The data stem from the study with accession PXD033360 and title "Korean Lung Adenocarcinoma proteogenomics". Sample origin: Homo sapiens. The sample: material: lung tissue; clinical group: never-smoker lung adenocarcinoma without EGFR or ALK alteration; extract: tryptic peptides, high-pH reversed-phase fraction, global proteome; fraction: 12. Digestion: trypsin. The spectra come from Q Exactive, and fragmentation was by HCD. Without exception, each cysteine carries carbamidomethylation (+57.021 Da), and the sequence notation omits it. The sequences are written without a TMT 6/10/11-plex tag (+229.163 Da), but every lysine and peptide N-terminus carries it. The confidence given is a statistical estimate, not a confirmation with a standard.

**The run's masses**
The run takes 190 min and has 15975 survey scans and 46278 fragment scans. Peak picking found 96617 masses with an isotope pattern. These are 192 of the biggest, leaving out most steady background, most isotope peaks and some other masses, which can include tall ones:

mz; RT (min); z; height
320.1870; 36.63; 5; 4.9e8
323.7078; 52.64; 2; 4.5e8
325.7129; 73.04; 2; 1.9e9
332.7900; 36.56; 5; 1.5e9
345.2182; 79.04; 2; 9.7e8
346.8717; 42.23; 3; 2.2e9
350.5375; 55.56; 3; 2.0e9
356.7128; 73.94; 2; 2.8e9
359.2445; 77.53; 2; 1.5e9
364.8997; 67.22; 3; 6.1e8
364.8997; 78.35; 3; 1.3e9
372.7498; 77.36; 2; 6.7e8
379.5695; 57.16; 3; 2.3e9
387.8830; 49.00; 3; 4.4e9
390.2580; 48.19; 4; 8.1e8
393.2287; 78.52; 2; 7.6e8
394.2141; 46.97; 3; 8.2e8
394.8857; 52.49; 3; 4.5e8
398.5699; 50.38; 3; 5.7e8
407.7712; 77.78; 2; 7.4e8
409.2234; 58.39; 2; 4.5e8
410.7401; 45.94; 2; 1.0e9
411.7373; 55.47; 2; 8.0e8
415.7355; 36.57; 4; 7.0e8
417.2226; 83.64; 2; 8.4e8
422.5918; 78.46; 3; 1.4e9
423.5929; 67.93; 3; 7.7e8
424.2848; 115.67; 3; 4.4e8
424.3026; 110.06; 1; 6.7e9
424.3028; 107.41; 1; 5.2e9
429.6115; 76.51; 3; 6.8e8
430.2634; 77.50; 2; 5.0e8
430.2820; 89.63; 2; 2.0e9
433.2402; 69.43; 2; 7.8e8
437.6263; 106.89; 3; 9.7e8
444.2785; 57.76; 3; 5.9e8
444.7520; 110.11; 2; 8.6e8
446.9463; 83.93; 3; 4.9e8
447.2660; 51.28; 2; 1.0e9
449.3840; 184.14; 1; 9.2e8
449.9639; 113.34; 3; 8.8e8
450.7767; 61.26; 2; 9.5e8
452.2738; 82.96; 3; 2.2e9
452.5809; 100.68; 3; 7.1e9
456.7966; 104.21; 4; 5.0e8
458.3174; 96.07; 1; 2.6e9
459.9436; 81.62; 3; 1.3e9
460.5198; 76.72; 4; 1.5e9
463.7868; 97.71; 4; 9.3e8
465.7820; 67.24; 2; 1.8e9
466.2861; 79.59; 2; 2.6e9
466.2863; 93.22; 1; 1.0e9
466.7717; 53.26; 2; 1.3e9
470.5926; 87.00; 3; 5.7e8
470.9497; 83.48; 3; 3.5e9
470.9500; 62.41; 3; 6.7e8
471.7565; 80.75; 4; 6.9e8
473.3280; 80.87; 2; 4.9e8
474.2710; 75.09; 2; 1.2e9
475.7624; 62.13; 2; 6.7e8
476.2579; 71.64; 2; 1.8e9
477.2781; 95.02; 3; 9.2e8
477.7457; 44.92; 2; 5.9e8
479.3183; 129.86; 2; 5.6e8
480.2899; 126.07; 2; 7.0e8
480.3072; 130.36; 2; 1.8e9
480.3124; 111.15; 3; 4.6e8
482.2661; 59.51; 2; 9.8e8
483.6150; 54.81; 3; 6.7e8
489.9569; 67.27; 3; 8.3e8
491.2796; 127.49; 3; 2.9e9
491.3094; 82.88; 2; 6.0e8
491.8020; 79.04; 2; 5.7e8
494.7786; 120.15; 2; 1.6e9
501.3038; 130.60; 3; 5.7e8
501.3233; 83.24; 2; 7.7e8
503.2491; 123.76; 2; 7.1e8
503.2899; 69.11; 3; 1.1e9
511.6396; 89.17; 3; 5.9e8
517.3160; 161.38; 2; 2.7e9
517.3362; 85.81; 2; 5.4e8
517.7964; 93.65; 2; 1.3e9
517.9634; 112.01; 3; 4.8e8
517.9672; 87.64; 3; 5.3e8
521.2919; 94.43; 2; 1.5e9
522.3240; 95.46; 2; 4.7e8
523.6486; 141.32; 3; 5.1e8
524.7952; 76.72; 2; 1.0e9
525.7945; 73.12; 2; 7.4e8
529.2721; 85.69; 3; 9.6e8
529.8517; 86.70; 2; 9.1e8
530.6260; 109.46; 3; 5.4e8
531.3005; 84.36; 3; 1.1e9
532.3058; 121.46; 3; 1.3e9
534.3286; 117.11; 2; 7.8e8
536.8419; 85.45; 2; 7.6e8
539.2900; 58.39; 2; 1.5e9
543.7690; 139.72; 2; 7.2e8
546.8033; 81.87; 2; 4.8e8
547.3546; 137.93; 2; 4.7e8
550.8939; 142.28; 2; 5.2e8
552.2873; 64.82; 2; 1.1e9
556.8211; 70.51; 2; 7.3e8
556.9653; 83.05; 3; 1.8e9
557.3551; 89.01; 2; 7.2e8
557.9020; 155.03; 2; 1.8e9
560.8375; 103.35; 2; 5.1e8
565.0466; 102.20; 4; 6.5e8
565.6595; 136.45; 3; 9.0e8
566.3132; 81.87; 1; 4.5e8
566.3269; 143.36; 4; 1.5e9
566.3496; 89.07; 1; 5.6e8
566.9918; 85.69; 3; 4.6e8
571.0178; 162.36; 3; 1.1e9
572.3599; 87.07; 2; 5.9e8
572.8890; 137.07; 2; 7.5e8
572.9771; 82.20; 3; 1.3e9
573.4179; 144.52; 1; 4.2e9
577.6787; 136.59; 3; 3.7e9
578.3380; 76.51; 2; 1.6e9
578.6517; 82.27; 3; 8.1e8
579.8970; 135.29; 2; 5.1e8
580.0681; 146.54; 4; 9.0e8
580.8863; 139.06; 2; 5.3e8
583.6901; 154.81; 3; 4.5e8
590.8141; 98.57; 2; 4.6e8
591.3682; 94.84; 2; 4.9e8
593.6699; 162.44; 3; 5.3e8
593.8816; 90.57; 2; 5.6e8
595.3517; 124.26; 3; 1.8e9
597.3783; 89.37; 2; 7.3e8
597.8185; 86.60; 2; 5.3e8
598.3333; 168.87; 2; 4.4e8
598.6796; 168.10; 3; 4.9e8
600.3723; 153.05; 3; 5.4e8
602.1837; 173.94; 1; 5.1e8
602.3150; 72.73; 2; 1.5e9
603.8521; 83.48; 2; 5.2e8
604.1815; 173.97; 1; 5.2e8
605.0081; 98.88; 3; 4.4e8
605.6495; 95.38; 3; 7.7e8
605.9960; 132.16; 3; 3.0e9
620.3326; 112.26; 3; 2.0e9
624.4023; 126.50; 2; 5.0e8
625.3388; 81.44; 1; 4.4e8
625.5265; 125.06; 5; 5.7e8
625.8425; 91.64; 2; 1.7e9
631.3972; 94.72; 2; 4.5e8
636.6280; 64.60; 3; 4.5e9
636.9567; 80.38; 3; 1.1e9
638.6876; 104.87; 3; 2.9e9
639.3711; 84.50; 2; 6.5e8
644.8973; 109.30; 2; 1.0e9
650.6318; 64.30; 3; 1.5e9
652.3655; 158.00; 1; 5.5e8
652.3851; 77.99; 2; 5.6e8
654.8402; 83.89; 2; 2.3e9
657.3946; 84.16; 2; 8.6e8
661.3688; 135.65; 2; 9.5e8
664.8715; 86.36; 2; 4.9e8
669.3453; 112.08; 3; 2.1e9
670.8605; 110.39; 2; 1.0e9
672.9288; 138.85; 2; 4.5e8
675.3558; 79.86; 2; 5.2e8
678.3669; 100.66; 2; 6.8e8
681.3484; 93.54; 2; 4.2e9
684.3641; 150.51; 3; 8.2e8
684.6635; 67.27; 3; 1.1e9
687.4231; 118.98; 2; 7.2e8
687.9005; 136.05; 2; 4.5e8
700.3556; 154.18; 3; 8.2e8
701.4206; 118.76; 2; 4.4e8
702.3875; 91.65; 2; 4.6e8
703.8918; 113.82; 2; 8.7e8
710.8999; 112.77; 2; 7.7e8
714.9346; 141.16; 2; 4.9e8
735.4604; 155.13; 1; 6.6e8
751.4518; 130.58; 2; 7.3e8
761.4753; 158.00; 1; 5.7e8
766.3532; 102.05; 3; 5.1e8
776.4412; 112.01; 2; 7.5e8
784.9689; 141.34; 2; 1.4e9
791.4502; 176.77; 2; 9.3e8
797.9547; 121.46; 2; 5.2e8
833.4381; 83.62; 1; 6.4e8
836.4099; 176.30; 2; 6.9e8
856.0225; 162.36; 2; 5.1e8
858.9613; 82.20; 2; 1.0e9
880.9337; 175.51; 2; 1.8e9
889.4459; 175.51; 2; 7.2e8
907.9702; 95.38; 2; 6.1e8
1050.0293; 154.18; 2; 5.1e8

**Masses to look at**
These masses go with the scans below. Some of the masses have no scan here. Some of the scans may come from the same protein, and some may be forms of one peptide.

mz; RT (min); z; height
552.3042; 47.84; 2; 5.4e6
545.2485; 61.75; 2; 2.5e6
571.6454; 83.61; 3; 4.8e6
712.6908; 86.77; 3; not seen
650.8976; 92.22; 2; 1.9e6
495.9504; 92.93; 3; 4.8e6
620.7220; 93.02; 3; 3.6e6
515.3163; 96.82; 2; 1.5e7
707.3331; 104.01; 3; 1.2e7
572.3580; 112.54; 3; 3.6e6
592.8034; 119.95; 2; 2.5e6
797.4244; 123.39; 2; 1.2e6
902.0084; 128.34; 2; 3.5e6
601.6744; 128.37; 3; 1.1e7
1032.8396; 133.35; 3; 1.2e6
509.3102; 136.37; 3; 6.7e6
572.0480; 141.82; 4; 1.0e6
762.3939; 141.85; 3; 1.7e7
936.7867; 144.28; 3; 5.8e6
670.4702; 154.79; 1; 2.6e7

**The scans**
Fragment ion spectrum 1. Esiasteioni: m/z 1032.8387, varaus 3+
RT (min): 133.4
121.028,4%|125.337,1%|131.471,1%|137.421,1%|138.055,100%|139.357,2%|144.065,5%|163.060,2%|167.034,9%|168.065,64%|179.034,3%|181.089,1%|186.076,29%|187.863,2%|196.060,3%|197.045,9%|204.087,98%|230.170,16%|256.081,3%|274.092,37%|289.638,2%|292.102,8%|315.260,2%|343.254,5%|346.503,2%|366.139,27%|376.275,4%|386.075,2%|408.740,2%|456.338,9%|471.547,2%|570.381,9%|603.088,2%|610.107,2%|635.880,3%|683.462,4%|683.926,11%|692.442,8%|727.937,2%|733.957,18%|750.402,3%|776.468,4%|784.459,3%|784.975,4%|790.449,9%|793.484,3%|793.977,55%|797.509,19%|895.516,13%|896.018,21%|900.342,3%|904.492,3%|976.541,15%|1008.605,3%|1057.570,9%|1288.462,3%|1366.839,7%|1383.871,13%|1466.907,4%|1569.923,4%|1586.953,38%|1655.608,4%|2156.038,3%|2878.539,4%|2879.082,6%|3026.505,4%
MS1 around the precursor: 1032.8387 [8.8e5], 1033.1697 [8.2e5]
Annotation: [(138.055, "ox HexNAc fragment"), (144.065, "ox HexNAc fragment"), (168.065, "ox HexNAc-2H2O"), (186.076, "ox HexNAc-H2O"), (204.087, "ox HexNAc"), (230.170, "tag ion"), (315.260, "a1+"), (343.254, "b1+"), (366.139, "ox HexHexNAc"), (376.275, "y1+"), (456.338, "b2+"), (570.381, "b3+"), (683.462, "b4+"), (692.442, "Y0++"), (793.977, "Y1++"), (797.509, "b5+"), (895.516, "Y2++"), (896.018, "Y2++ isotope"), (976.541, "Y3++"), (1008.605, "b7+"), (1057.570, "Y4++"), (1383.871, "Y0+"), (1586.953, "Y1+")]
Proposed sequence: LLNINPNK carrying about 1712 Da of N-glycan of unsettled composition, taking the precursor as the M+1 isotope peak
How sure: 90%
Source protein: Lysosome-associated membrane glycoprotein 1 (LAMP1, P11279)

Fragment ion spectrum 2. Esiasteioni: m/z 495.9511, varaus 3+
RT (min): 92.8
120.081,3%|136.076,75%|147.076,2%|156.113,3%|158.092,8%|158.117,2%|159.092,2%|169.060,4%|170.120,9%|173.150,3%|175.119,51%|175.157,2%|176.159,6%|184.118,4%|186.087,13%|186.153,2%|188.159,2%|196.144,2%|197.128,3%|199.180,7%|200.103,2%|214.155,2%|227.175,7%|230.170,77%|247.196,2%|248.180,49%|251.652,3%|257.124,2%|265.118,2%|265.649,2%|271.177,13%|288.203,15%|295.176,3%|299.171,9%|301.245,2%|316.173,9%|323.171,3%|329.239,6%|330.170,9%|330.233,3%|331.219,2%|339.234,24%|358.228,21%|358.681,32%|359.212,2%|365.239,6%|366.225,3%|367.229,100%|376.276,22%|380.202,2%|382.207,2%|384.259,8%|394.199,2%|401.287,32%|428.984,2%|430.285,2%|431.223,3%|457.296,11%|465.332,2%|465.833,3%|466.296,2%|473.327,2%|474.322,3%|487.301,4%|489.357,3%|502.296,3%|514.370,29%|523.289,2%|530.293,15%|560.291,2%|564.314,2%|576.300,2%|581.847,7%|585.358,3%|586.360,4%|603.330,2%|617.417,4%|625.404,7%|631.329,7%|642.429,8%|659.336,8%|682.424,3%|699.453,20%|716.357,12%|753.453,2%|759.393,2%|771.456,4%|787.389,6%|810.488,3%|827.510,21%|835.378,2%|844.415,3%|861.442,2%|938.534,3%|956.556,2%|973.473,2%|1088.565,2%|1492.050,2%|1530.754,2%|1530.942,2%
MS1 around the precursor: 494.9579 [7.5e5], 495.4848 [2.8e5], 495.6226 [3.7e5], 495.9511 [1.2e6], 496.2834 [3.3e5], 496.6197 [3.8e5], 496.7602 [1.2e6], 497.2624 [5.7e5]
Annotation: [(136.076, "immonium Y"), (158.092, "y1-NH3+"), (175.119, "y1+"), (184.118, "b1++"), (186.087, "internal GQ"), (199.180, "internal IL-CO"), (227.175, "internal IL"), (230.170, "tag ion"), (257.124, "internal AGQ"), (265.649, "b2++"), (271.177, "y2-NH3+"), (288.203, "y2+"), (299.171, "internal GQI"), (330.170, "b3++"), (339.234, "a1+"), (358.681, "b4++"), (367.229, "b1+"), (384.259, "y3-NH3+"), (394.199, "b5++"), (401.287, "y3+"), (502.296, "a2+"), (514.370, "y4+"), (530.293, "b2+"), (625.404, "y5-NH3+"), (642.429, "y5+"), (659.336, "b3+"), (682.424, "y6-NH3+"), (699.453, "y6+"), (716.357, "b4+"), (759.393, "a5+"), (787.389, "b5+"), (810.488, "y8-NH3+"), (827.510, "y8+"), (844.415, "b6+"), (938.534, "y9-H2O+"), (956.556, "y9+")]
Proposed sequence: HYEGAGQILIR
How sure: 99%
Source protein: L-fucose kinase (FCSK, Q8N0W3)

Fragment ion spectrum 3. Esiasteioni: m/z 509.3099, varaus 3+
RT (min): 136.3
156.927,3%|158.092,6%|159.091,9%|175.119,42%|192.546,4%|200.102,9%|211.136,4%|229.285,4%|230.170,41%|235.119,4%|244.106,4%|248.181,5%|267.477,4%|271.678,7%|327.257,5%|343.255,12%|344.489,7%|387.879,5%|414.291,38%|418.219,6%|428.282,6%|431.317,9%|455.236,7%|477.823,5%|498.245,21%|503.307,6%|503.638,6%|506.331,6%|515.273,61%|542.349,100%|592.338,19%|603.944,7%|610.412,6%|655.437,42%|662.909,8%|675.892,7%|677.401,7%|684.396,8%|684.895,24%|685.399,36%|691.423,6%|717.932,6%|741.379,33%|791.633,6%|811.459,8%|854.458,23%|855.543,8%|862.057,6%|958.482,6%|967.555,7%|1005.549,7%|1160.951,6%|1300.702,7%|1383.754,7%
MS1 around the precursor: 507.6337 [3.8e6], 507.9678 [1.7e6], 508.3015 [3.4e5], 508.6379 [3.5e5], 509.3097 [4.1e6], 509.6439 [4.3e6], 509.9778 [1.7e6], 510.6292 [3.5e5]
Annotation: [(158.092, "y1-NH3+"), (159.091, "immonium W"), (175.119, "y1+"), (200.102, "internal AQ"), (230.170, "tag ion"), (244.106, "internal GW"), (343.255, "b1+"), (414.291, "b2+"), (418.219, "y3+"), (498.245, "y4-NH3+"), (503.307, "precursor-H2O+++"), (503.638, "precursor-NH3+++"), (506.331, "b7++"), (515.273, "y4+"), (542.349, "b3+"), (592.338, "y10++"), (655.437, "b4+"), (741.379, "y6-NH3+"), (854.458, "y7-NH3+"), (855.543, "b6+"), (967.555, "y8-NH3+")]
Proposed sequence: LAQLLSRPGWR
How sure: 99%
Source protein: Vacuolar protein sorting-associated protein 33A (VPS33A, Q96AX1)

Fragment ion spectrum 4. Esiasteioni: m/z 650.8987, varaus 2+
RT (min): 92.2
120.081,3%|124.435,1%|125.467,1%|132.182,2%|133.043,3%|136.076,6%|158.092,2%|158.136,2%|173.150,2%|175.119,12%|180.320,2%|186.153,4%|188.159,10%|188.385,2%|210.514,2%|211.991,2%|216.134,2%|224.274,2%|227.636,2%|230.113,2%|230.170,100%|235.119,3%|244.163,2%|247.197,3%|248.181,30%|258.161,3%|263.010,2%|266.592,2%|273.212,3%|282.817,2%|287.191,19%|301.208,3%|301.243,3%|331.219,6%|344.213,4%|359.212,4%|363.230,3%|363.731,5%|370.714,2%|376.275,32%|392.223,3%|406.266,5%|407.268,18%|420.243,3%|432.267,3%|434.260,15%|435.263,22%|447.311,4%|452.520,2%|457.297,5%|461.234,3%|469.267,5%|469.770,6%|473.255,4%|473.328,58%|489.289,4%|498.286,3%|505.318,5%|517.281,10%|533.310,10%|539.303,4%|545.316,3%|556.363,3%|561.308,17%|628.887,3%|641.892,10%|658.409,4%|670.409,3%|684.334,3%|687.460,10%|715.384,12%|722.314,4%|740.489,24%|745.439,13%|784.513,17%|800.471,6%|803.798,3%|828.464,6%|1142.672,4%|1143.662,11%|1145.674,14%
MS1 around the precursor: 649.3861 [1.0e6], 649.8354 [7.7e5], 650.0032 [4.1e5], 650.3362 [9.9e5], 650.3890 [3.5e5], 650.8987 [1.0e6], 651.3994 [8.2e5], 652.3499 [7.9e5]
Annotation: [(230.170, "tag ion"), (331.219, "b1+"), (376.275, "y1+"), (432.267, "b2+"), (435.263, "y6++"), (473.328, "y2+"), (533.310, "a3+"), (561.308, "b3+"), (641.892, "precursor-H2O++"), (715.384, "b5+"), (740.489, "y5+"), (800.471, "a6+"), (828.464, "b6+")]
Proposed sequence: TTEPGIPK
How sure: 70%
Source protein: Dedicator of cytokinesis protein 6 (DOCK6, Q96HP0), if the peptide is right

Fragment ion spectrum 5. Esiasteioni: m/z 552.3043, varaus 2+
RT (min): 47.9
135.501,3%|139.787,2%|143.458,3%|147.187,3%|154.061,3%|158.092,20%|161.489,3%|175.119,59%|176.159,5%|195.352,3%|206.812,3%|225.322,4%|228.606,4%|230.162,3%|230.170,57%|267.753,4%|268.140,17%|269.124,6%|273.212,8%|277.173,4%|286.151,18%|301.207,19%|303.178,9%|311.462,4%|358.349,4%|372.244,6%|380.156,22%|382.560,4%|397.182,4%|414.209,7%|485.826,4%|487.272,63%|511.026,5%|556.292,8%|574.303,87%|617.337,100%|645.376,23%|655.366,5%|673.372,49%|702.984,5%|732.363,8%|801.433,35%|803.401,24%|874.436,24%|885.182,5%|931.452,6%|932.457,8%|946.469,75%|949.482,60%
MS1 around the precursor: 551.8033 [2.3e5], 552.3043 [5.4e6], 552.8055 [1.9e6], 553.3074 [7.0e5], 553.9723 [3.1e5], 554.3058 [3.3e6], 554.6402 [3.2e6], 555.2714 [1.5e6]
Annotation: [(158.092, "y1-NH3+"), (175.119, "y1+"), (230.170, "tag ion"), (273.212, "a1+"), (286.151, "y2-NH3+"), (301.207, "b1+"), (303.178, "y2+"), (372.244, "b2+"), (414.209, "y3-NH3+"), (487.272, "b3+"), (556.292, "b4-H2O+"), (574.303, "b4+"), (617.337, "y5+"), (645.376, "a5+"), (655.366, "b5-H2O+"), (673.372, "b5+"), (732.363, "y6+"), (801.433, "b6+"), (803.401, "y7+")]
Proposed sequence: AADSVQQR
How sure: 99%
Source protein: Serine/arginine repetitive matrix protein 1 (SRRM1, Q8IYB3)

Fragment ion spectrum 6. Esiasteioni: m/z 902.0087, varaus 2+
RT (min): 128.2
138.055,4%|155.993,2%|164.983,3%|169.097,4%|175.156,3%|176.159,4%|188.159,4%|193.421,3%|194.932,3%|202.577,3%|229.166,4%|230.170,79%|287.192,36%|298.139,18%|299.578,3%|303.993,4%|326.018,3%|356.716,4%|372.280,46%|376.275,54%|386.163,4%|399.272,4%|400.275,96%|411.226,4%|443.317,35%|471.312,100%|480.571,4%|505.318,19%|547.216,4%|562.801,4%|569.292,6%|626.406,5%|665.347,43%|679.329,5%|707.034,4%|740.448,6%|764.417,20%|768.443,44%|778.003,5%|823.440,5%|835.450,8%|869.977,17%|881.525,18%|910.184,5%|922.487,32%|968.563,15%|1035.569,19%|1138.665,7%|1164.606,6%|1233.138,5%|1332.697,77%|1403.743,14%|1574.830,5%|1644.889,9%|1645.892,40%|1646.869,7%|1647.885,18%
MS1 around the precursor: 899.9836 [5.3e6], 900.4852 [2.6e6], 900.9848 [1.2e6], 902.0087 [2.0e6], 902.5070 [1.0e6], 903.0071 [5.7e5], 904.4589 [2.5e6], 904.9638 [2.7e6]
Annotation: [(169.097, "internal AP"), (230.170, "tag ion"), (287.192, "b1+"), (298.139, "internal PAE"), (372.280, "a2+"), (376.275, "y1+"), (400.275, "b2+"), (411.226, "internal PAEI"), (443.317, "a3+"), (471.312, "b3+"), (505.318, "y2+"), (569.292, "internal PAEISA"), (665.347, "y3+"), (740.448, "a6+"), (764.417, "y4+"), (768.443, "b6+"), (835.450, "y5+"), (881.525, "b7+"), (922.487, "y6+"), (968.563, "b8+"), (1035.569, "y7+"), (1138.665, "b10+"), (1164.606, "y8+"), (1332.697, "y10+"), (1403.743, "y11+")]
Proposed sequence: GLAPAEISAVCEK
How sure: 99%
Source protein: Stimulator of interferon genes protein (STING1, Q86WV6)

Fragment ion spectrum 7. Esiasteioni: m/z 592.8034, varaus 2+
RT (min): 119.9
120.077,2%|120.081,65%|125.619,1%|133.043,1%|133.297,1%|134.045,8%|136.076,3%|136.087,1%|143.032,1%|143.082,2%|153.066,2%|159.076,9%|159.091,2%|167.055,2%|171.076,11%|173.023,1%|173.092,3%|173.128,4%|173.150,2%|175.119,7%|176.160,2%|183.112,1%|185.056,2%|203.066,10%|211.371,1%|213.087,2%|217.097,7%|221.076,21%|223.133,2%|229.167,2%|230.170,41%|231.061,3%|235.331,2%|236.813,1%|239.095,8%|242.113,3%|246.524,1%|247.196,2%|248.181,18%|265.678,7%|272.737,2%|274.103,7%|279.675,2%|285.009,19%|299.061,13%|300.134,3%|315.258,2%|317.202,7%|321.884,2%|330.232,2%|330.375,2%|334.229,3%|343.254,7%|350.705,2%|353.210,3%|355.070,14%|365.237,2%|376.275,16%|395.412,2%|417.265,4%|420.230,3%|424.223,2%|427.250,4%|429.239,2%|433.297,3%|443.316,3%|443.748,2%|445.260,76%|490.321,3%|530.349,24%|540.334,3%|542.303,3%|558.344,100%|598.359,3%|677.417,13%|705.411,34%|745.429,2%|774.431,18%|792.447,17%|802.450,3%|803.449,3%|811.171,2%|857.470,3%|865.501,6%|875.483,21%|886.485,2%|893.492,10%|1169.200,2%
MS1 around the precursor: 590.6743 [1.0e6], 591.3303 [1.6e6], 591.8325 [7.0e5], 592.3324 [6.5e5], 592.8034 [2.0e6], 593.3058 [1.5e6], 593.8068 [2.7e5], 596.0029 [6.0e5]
Annotation: [(120.081, "immonium F"), (134.045, "y1+"), (159.076, "internal AS"), (173.092, "internal TA"), (203.066, "y2-H2O+"), (221.076, "y2+"), (230.170, "tag ion"), (274.103, "y3-H2O+"), (317.202, "b1+"), (417.265, "a2+"), (427.250, "b2-H2O+"), (445.260, "b2+"), (530.349, "a3+"), (540.334, "b3-H2O+"), (558.344, "b3+"), (677.417, "a4+"), (705.411, "b4+"), (774.431, "b5-H2O+"), (792.447, "b5+"), (865.501, "a6+"), (875.483, "b6-H2O+"), (893.492, "b6+")]
Proposed sequence: SQIFSTASD
How sure: 99%
Source protein: Endoplasmic reticulum chaperone BiP (HSPA5, P11021)

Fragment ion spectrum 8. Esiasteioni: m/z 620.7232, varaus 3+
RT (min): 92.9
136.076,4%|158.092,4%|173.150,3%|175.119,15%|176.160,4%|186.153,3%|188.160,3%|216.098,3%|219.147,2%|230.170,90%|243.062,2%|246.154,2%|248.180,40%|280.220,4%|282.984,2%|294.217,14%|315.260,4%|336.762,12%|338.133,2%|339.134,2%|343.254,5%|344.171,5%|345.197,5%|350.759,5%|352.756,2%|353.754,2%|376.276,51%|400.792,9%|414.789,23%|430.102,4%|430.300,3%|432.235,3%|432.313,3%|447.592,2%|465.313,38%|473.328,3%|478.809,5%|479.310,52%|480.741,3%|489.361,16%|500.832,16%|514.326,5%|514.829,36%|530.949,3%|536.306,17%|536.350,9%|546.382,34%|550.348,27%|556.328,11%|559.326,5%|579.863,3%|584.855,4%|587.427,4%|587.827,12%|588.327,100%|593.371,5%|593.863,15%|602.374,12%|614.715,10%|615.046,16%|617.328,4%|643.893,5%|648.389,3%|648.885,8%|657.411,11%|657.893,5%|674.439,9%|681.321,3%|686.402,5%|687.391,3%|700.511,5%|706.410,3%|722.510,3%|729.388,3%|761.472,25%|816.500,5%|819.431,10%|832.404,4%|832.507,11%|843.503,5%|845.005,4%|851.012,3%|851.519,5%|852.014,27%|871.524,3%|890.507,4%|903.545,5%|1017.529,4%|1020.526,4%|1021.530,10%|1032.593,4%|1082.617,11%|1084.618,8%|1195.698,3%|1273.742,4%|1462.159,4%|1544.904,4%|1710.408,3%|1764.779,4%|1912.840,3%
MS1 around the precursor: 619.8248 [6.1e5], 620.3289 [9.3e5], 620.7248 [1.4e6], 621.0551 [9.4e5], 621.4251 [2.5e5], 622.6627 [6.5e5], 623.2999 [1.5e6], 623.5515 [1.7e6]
Annotation: [(230.170, "tag ion"), (294.217, "b1++"), (350.759, "b2++"), (376.276, "y1+"), (414.789, "b3++"), (479.310, "b4++"), (489.361, "y2+"), (514.829, "b5++"), (546.382, "y3+"), (550.348, "b6++"), (584.855, "b7-H2O++"), (587.427, "b1+"), (593.863, "b7++"), (614.715, "precursor-H2O+++"), (615.046, "precursor-NH3+++"), (648.885, "b8-H2O++"), (657.411, "y4-NH3+"), (657.893, "b8++"), (674.439, "y4+"), (686.402, "b9++"), (700.511, "b2+"), (761.472, "y5+"), (832.507, "y6+"), (903.545, "y7+"), (1032.593, "y8+"), (1273.742, "y10+")]
Proposed sequence: KIQEAASQGLK
How sure: 99%
Source protein: Raftlin (RFTN1, Q14699)

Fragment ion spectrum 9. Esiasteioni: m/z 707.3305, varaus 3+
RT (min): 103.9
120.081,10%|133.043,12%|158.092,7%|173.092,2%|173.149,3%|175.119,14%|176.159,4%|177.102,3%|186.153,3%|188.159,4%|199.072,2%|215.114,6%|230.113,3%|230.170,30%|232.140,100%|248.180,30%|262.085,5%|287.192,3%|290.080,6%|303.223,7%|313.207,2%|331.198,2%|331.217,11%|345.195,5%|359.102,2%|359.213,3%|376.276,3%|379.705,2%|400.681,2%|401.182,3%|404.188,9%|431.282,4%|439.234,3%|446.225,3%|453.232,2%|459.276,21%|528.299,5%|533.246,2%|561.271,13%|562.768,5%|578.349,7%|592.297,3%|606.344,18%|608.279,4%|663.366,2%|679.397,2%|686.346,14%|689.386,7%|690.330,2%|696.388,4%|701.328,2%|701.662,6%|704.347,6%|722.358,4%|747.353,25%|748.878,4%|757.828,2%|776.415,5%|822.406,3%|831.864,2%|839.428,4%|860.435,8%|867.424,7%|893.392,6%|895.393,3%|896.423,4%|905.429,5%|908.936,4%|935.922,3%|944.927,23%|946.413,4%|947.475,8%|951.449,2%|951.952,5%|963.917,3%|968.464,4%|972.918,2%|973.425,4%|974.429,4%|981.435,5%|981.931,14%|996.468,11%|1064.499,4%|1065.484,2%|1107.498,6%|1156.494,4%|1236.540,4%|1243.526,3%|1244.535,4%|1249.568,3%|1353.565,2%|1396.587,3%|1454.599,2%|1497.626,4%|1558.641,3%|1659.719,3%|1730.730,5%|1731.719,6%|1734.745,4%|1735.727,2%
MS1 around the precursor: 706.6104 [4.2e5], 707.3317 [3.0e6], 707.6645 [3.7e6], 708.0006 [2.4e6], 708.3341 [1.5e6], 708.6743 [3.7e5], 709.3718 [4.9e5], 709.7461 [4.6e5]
Annotation: [(120.081, "immonium F"), (133.043, "immonium C(cam)"), (158.092, "y1-NH3+"), (175.119, "y1+"), (215.114, "y2-NH3+"), (230.170, "tag ion"), (232.140, "y2+"), (262.085, "internal TC"), (290.080, "internal CE"), (303.223, "a1+"), (331.217, "b1+"), (404.188, "y4+"), (431.282, "a2+"), (439.234, "y8++"), (459.276, "b2+"), (562.768, "y10++"), (578.349, "a3+"), (606.344, "b3+"), (689.386, "b4-H2O+"), (690.330, "y6-NH3+"), (701.328, "precursor-H2O+++"), (701.662, "precursor-NH3+++"), (747.353, "y7-NH3+"), (757.828, "y13++"), (839.428, "a5+"), (860.435, "y8-NH3+"), (867.424, "b5+"), (895.393, "y15++"), (935.922, "b14-H2O++"), (944.927, "b14++"), (947.475, "y9-NH3+"), (968.464, "a6+"), (996.468, "b6+"), (1107.498, "y10-NH3+"), (1156.494, "b7+"), (1236.540, "y11-NH3+"), (1243.526, "b8+"), (1244.535, "b8+ isotope"), (1497.626, "y13-NH3+")]
Proposed sequence: TQFTCECSIGFRGDGR
How sure: 99%
Source protein: Nidogen-1 (NID1, P14543)

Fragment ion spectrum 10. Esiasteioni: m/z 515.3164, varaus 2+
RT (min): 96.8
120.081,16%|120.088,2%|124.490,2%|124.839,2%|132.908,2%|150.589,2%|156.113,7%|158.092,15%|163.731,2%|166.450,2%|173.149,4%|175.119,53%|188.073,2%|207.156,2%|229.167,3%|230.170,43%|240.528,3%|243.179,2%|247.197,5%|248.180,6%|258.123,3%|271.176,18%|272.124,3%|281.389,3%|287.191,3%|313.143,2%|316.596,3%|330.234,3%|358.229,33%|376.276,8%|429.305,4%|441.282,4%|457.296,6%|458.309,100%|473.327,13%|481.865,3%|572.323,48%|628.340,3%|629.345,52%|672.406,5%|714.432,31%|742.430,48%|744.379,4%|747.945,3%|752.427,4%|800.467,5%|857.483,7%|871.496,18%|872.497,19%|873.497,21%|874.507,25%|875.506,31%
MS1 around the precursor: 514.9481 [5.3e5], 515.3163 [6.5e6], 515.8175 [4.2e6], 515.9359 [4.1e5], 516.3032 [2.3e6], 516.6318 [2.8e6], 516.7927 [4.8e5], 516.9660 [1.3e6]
Annotation: [(158.092, "y1-NH3+"), (175.119, "y1+"), (230.170, "tag ion"), (271.176, "y2-NH3+"), (272.124, "internal VDG"), (330.234, "a1+"), (358.229, "b1+"), (429.305, "a2+"), (441.282, "y4-NH3+"), (457.296, "b2+"), (458.309, "y4+"), (572.323, "b3+"), (629.345, "b4+"), (672.406, "y6+"), (714.432, "a5+"), (742.430, "b5+")]
Proposed sequence: QVDGLIR
How sure: 95%
Source protein: WASH complex subunit 2A (WASHC2A, Q641Q2) (or a close relative)

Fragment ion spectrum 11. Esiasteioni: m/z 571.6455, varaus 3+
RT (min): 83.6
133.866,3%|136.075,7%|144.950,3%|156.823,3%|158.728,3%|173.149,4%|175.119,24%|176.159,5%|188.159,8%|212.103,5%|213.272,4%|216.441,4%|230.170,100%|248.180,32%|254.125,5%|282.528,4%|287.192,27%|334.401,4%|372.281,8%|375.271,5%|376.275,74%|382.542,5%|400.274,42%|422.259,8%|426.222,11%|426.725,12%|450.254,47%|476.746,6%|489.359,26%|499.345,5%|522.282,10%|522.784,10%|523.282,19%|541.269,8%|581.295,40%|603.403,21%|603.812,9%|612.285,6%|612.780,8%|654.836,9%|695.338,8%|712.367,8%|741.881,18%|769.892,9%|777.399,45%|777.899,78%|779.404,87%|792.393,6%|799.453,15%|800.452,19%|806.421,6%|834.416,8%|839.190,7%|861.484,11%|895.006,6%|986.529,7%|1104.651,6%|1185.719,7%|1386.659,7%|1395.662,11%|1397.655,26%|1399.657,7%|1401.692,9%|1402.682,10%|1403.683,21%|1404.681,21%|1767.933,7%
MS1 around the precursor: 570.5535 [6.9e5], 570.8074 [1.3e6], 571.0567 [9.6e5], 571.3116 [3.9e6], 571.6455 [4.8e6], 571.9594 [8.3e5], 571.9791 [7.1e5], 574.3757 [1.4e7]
Annotation: [(136.075, "immonium Y"), (230.170, "tag ion"), (287.192, "b1+"), (376.275, "y1+"), (422.259, "a2+"), (426.222, "b5++"), (426.725, "b5++ isotope"), (450.254, "b2+"), (489.359, "y2+"), (581.295, "b3+"), (603.403, "y3+"), (612.285, "b8++"), (695.338, "b4+"), (834.416, "b5-NH3+"), (861.484, "y5+")]
Proposed sequence: GYMNREENLK picked at isotope +1
How sure: 99%
Source protein: [F-actin]-monooxygenase MICAL1 (MICAL1, Q8TDZ2)

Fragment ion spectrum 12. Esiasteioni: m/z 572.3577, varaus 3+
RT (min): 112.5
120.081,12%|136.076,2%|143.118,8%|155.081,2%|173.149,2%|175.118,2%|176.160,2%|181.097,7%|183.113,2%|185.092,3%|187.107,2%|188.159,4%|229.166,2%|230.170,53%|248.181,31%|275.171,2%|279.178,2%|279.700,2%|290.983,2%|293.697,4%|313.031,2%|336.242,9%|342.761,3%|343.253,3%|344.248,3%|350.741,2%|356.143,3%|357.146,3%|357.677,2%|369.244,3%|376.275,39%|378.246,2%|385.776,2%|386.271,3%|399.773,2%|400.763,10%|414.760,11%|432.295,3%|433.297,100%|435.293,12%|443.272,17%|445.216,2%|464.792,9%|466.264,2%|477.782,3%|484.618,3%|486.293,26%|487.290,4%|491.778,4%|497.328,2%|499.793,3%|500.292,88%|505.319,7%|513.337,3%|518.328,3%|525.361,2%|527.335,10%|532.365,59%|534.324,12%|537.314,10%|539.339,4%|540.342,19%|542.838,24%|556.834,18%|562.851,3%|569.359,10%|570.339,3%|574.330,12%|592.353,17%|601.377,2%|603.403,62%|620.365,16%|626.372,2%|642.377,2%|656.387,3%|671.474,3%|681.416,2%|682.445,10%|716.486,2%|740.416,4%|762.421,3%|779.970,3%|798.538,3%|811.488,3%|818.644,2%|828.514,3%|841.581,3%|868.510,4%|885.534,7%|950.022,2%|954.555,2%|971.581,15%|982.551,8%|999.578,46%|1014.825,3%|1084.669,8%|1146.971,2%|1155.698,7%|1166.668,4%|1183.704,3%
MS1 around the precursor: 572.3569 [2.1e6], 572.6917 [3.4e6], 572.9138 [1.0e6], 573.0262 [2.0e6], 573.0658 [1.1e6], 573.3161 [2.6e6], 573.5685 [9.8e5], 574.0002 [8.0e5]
Annotation: [(230.170, "tag ion"), (293.697, "b3++"), (376.275, "y1+"), (386.271, "b1+"), (414.760, "b5++"), (433.297, "y2+"), (443.272, "b6++"), (491.778, "b7-NH3++"), (499.793, "y8-H2O++"), (500.292, "b7++"), (532.365, "y3+"), (556.834, "b8++"), (569.359, "b3-NH3+"), (592.353, "b9++"), (603.403, "y4+"), (682.445, "b4-NH3+"), (716.486, "y5+"), (811.488, "b5-NH3+"), (828.514, "b5+"), (868.510, "b6-NH3+"), (885.534, "b6+"), (971.581, "a7+"), (982.551, "b7-NH3+"), (999.578, "b7+"), (1155.698, "a9+"), (1166.668, "b9-NH3+"), (1183.704, "b9+")]
Proposed sequence: RLSIEGNIAVGK
How sure: 99%
Source protein: Deoxyguanosine kinase, mitochondrial (DGUOK, Q16854)

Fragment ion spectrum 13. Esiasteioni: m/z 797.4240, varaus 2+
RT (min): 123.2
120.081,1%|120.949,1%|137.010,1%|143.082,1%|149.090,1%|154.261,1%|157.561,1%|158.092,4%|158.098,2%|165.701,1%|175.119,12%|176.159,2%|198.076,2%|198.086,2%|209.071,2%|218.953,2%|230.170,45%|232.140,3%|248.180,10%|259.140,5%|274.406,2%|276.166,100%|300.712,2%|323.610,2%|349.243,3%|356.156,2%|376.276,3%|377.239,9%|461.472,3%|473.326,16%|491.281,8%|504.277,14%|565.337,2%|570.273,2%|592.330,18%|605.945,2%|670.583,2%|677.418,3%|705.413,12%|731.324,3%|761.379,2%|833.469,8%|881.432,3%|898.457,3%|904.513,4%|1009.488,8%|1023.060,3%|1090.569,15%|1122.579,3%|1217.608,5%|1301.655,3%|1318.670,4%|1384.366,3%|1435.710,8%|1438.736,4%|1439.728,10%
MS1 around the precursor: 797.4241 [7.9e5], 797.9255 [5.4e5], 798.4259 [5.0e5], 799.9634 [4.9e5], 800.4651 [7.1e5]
Annotation: [(120.081, "immonium F"), (143.082, "internal AA"), (158.092, "y1-NH3+"), (175.119, "y1+"), (230.170, "tag ion"), (259.140, "y2-NH3+"), (276.166, "y2+"), (349.243, "a1+"), (377.239, "b1+"), (491.281, "b2+"), (504.277, "y4+"), (592.330, "b3+"), (677.418, "a4+"), (705.413, "b4+"), (761.379, "y7+"), (833.469, "b5+"), (904.513, "b6+"), (1090.569, "b8+"), (1217.608, "y11+"), (1301.655, "b10-NH3+")]
Proposed sequence: FNTIQAADIDTR
How sure: 99%
Source protein: Actin-related protein 2 (ACTR2, P61160)

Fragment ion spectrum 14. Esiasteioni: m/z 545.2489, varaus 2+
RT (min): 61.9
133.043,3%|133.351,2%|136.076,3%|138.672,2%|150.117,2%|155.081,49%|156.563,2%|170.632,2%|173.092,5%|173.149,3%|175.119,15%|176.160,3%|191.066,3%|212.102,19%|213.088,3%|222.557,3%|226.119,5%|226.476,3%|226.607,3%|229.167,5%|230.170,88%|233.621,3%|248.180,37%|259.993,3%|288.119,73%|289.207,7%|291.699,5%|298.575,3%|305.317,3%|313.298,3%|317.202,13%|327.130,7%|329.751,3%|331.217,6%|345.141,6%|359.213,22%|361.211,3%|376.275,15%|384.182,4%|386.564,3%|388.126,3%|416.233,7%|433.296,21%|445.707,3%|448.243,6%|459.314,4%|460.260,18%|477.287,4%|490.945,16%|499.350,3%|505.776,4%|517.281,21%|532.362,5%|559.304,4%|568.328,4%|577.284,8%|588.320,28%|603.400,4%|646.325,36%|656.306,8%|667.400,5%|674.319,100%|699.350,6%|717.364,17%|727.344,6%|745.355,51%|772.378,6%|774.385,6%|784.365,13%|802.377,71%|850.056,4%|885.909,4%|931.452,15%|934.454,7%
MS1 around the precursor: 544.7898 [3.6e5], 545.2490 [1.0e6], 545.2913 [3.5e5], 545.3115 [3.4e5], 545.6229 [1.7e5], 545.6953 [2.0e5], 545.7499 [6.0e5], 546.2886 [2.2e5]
Annotation: [(155.081, "internal GP"), (191.066, "y2+"), (212.102, "internal GPG"), (226.119, "internal AGP"), (230.170, "tag ion"), (288.119, "y3+"), (327.130, "y4-H2O+"), (331.217, "a1+"), (345.141, "y4+"), (359.213, "b1+"), (416.233, "b2+"), (517.281, "a3+"), (646.325, "a4+"), (656.306, "b4-H2O+"), (674.319, "b4+"), (717.364, "a5+"), (727.344, "b5-H2O+"), (745.355, "b5+"), (774.385, "a6+"), (784.365, "b6-H2O+"), (802.377, "b6+")]
Proposed sequence: EGEEAGPGD
How sure: 99%
Source protein: Hsp90 co-chaperone Cdc37 (CDC37, Q16543)

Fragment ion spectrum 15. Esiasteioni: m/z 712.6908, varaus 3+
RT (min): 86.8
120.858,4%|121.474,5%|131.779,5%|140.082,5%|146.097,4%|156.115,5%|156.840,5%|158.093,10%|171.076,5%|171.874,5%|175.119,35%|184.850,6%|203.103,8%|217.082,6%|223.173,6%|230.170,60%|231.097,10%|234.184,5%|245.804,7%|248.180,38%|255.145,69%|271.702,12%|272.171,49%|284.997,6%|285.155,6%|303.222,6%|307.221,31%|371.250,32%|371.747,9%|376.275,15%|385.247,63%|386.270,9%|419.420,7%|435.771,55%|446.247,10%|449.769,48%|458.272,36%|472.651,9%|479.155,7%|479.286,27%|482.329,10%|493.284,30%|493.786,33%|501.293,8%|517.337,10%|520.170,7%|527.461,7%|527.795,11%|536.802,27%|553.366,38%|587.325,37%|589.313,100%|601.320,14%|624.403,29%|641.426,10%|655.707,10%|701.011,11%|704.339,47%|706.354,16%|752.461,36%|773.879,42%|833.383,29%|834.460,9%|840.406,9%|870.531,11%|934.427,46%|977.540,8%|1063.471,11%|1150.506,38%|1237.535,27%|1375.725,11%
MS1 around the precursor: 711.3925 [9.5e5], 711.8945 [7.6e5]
Annotation: [(158.093, "y1-NH3+"), (175.119, "y1+"), (203.103, "internal ET-CO"), (217.082, "internal ES"), (230.170, "tag ion"), (231.097, "internal ET"), (255.145, "y2-NH3+"), (272.171, "y2+"), (385.247, "b5++"), (386.270, "b1+"), (449.769, "b6++"), (458.272, "y4+"), (482.329, "b2-NH3+"), (493.284, "b7++"), (493.786, "b7++ isotope"), (527.795, "b8-H2O++"), (536.802, "b8++"), (553.366, "b3-NH3+"), (589.313, "y5+"), (601.320, "b9++"), (624.403, "b4-NH3+"), (641.426, "b4+"), (704.339, "y6+"), (706.354, "precursor-H2O+++"), (752.461, "b5-NH3+"), (773.879, "b12++"), (833.383, "y7+"), (934.427, "y8+"), (1063.471, "y9+"), (1150.506, "y10+"), (1237.535, "y11+")]
Proposed sequence: RLAAQESSETEDMSVPR picked at isotope +1
How sure: 99%
Source protein: WASH complex subunit 2A (WASHC2A, Q641Q2)

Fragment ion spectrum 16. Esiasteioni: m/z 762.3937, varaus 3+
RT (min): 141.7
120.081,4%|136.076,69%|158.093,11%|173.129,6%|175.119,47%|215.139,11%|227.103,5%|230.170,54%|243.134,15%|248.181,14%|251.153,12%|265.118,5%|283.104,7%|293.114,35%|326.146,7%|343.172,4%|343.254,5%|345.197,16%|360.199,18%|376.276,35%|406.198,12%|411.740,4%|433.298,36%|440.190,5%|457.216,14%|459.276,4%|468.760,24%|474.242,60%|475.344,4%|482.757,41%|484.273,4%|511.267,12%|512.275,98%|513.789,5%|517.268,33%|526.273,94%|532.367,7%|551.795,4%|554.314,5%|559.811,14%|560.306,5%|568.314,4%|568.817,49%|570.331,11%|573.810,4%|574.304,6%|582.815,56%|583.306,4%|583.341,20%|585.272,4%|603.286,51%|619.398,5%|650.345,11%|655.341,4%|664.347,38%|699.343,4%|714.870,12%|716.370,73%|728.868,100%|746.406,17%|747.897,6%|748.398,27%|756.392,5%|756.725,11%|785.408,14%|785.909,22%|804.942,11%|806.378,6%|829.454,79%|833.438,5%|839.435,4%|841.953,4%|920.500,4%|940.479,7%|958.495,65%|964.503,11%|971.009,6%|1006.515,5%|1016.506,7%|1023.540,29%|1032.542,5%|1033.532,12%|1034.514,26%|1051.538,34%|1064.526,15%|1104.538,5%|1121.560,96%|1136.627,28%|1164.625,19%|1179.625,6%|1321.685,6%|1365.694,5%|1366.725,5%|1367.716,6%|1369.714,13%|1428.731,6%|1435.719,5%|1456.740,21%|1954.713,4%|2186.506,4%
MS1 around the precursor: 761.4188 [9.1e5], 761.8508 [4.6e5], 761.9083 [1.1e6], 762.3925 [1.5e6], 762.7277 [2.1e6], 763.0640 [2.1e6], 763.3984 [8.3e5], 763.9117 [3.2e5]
Annotation: [(136.076, "immonium Y"), (158.093, "y1-NH3+"), (175.119, "y1+"), (215.139, "internal EL-CO"), (230.170, "tag ion"), (243.134, "internal EL"), (251.153, "b2++"), (265.118, "internal YE-CO"), (293.114, "internal YE"), (343.172, "y3-NH3+"), (345.197, "b1+"), (360.199, "y3+"), (406.198, "internal IYE"), (457.216, "y4-NH3+"), (474.242, "y4+"), (482.757, "b6++"), (484.273, "b2-NH3+"), (517.268, "b7-H2O++"), (526.273, "b7++"), (573.810, "b8-H2O++"), (574.304, "b8-NH3++"), (582.815, "b8++"), (583.341, "b3-NH3+"), (585.272, "y5-H2O+"), (603.286, "y5+"), (655.341, "b9-H2O++"), (664.347, "b9++"), (699.343, "y6-NH3+"), (716.370, "y6+"), (728.868, "b10++"), (746.406, "b4-NH3+"), (756.392, "precursor-H2O+++"), (756.725, "precursor-NH3+++"), (785.408, "b11++"), (785.909, "b11++ isotope"), (829.454, "y7+"), (833.438, "b5-NH3+"), (841.953, "b12++"), (940.479, "y8-H2O+"), (958.495, "y8+"), (964.503, "b6+"), (1023.540, "a7+"), (1033.532, "b7-H2O+"), (1034.514, "b7-NH3+"), (1051.538, "b7+"), (1104.538, "y9-NH3+"), (1121.560, "y9+"), (1136.627, "a8+"), (1164.625, "b8+"), (1321.685, "y11+"), (1428.731, "a10+"), (1435.719, "y12+"), (1456.740, "b10+")]
Proposed sequence: DRVYSNSIYELLENGQR
How sure: 99%
Source protein: Stimulator of interferon genes protein (STING1, Q86WV6)

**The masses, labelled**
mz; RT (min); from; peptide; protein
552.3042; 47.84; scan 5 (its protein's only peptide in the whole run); AADSVQQR; SRRM1 (rests on one peptide)
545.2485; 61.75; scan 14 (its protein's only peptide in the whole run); EGEEAGPGD; CDC37 (rests on one peptide)
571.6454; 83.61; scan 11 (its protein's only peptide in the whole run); GYMNREENLK picked at isotope +1; MICAL1 (rests on one peptide)
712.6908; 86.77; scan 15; RLAAQESSETEDMSVPR picked at isotope +1; WASHC2A
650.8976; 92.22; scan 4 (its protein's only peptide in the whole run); TTEPGIPK (uncertain); DOCK6, if the peptide is right (rests on one peptide)
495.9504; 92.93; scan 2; HYEGAGQILIR; FCSK
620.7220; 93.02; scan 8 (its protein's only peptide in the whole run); KIQEAASQGLK; RFTN1 (rests on one peptide)
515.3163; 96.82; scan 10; QVDGLIR; WASHC2A (or a close relative)
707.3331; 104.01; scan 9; TQFTCECSIGFRGDGR; NID1
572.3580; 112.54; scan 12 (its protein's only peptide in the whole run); RLSIEGNIAVGK; DGUOK (rests on one peptide)
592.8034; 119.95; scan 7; SQIFSTASD; HSPA5
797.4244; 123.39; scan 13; FNTIQAADIDTR; ACTR2
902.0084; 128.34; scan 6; GLAPAEISAVCEK; STING1
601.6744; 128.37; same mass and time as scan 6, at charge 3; GLAPAEISAVCEK; STING1
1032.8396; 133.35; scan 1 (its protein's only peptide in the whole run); LLNINPNK carrying about 1712 Da of N-glycan of unsettled composition, taking the precursor as the M+1 isotope peak; LAMP1 (rests on one peptide)
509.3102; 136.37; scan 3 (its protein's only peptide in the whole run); LAQLLSRPGWR; VPS33A (rests on one peptide)
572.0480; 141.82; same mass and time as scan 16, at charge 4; DRVYSNSIYELLENGQR; STING1
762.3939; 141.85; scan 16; DRVYSNSIYELLENGQR; STING1
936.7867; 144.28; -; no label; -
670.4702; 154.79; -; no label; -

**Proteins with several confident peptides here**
- Scans 6 and 16: 2 peptides of Stimulator of interferon genes protein (STING1, Q86WV6). These scans cover residues 138-150 and 237-253 of its 379 residues.
- Scans 10 and 15: 2 peptides of WASH complex subunit 2A (WASHC2A, Q641Q2). These scans cover residues 64-70 and 1047-1063 of its 1341 residues. 1 of the peptides could also come from a close relative.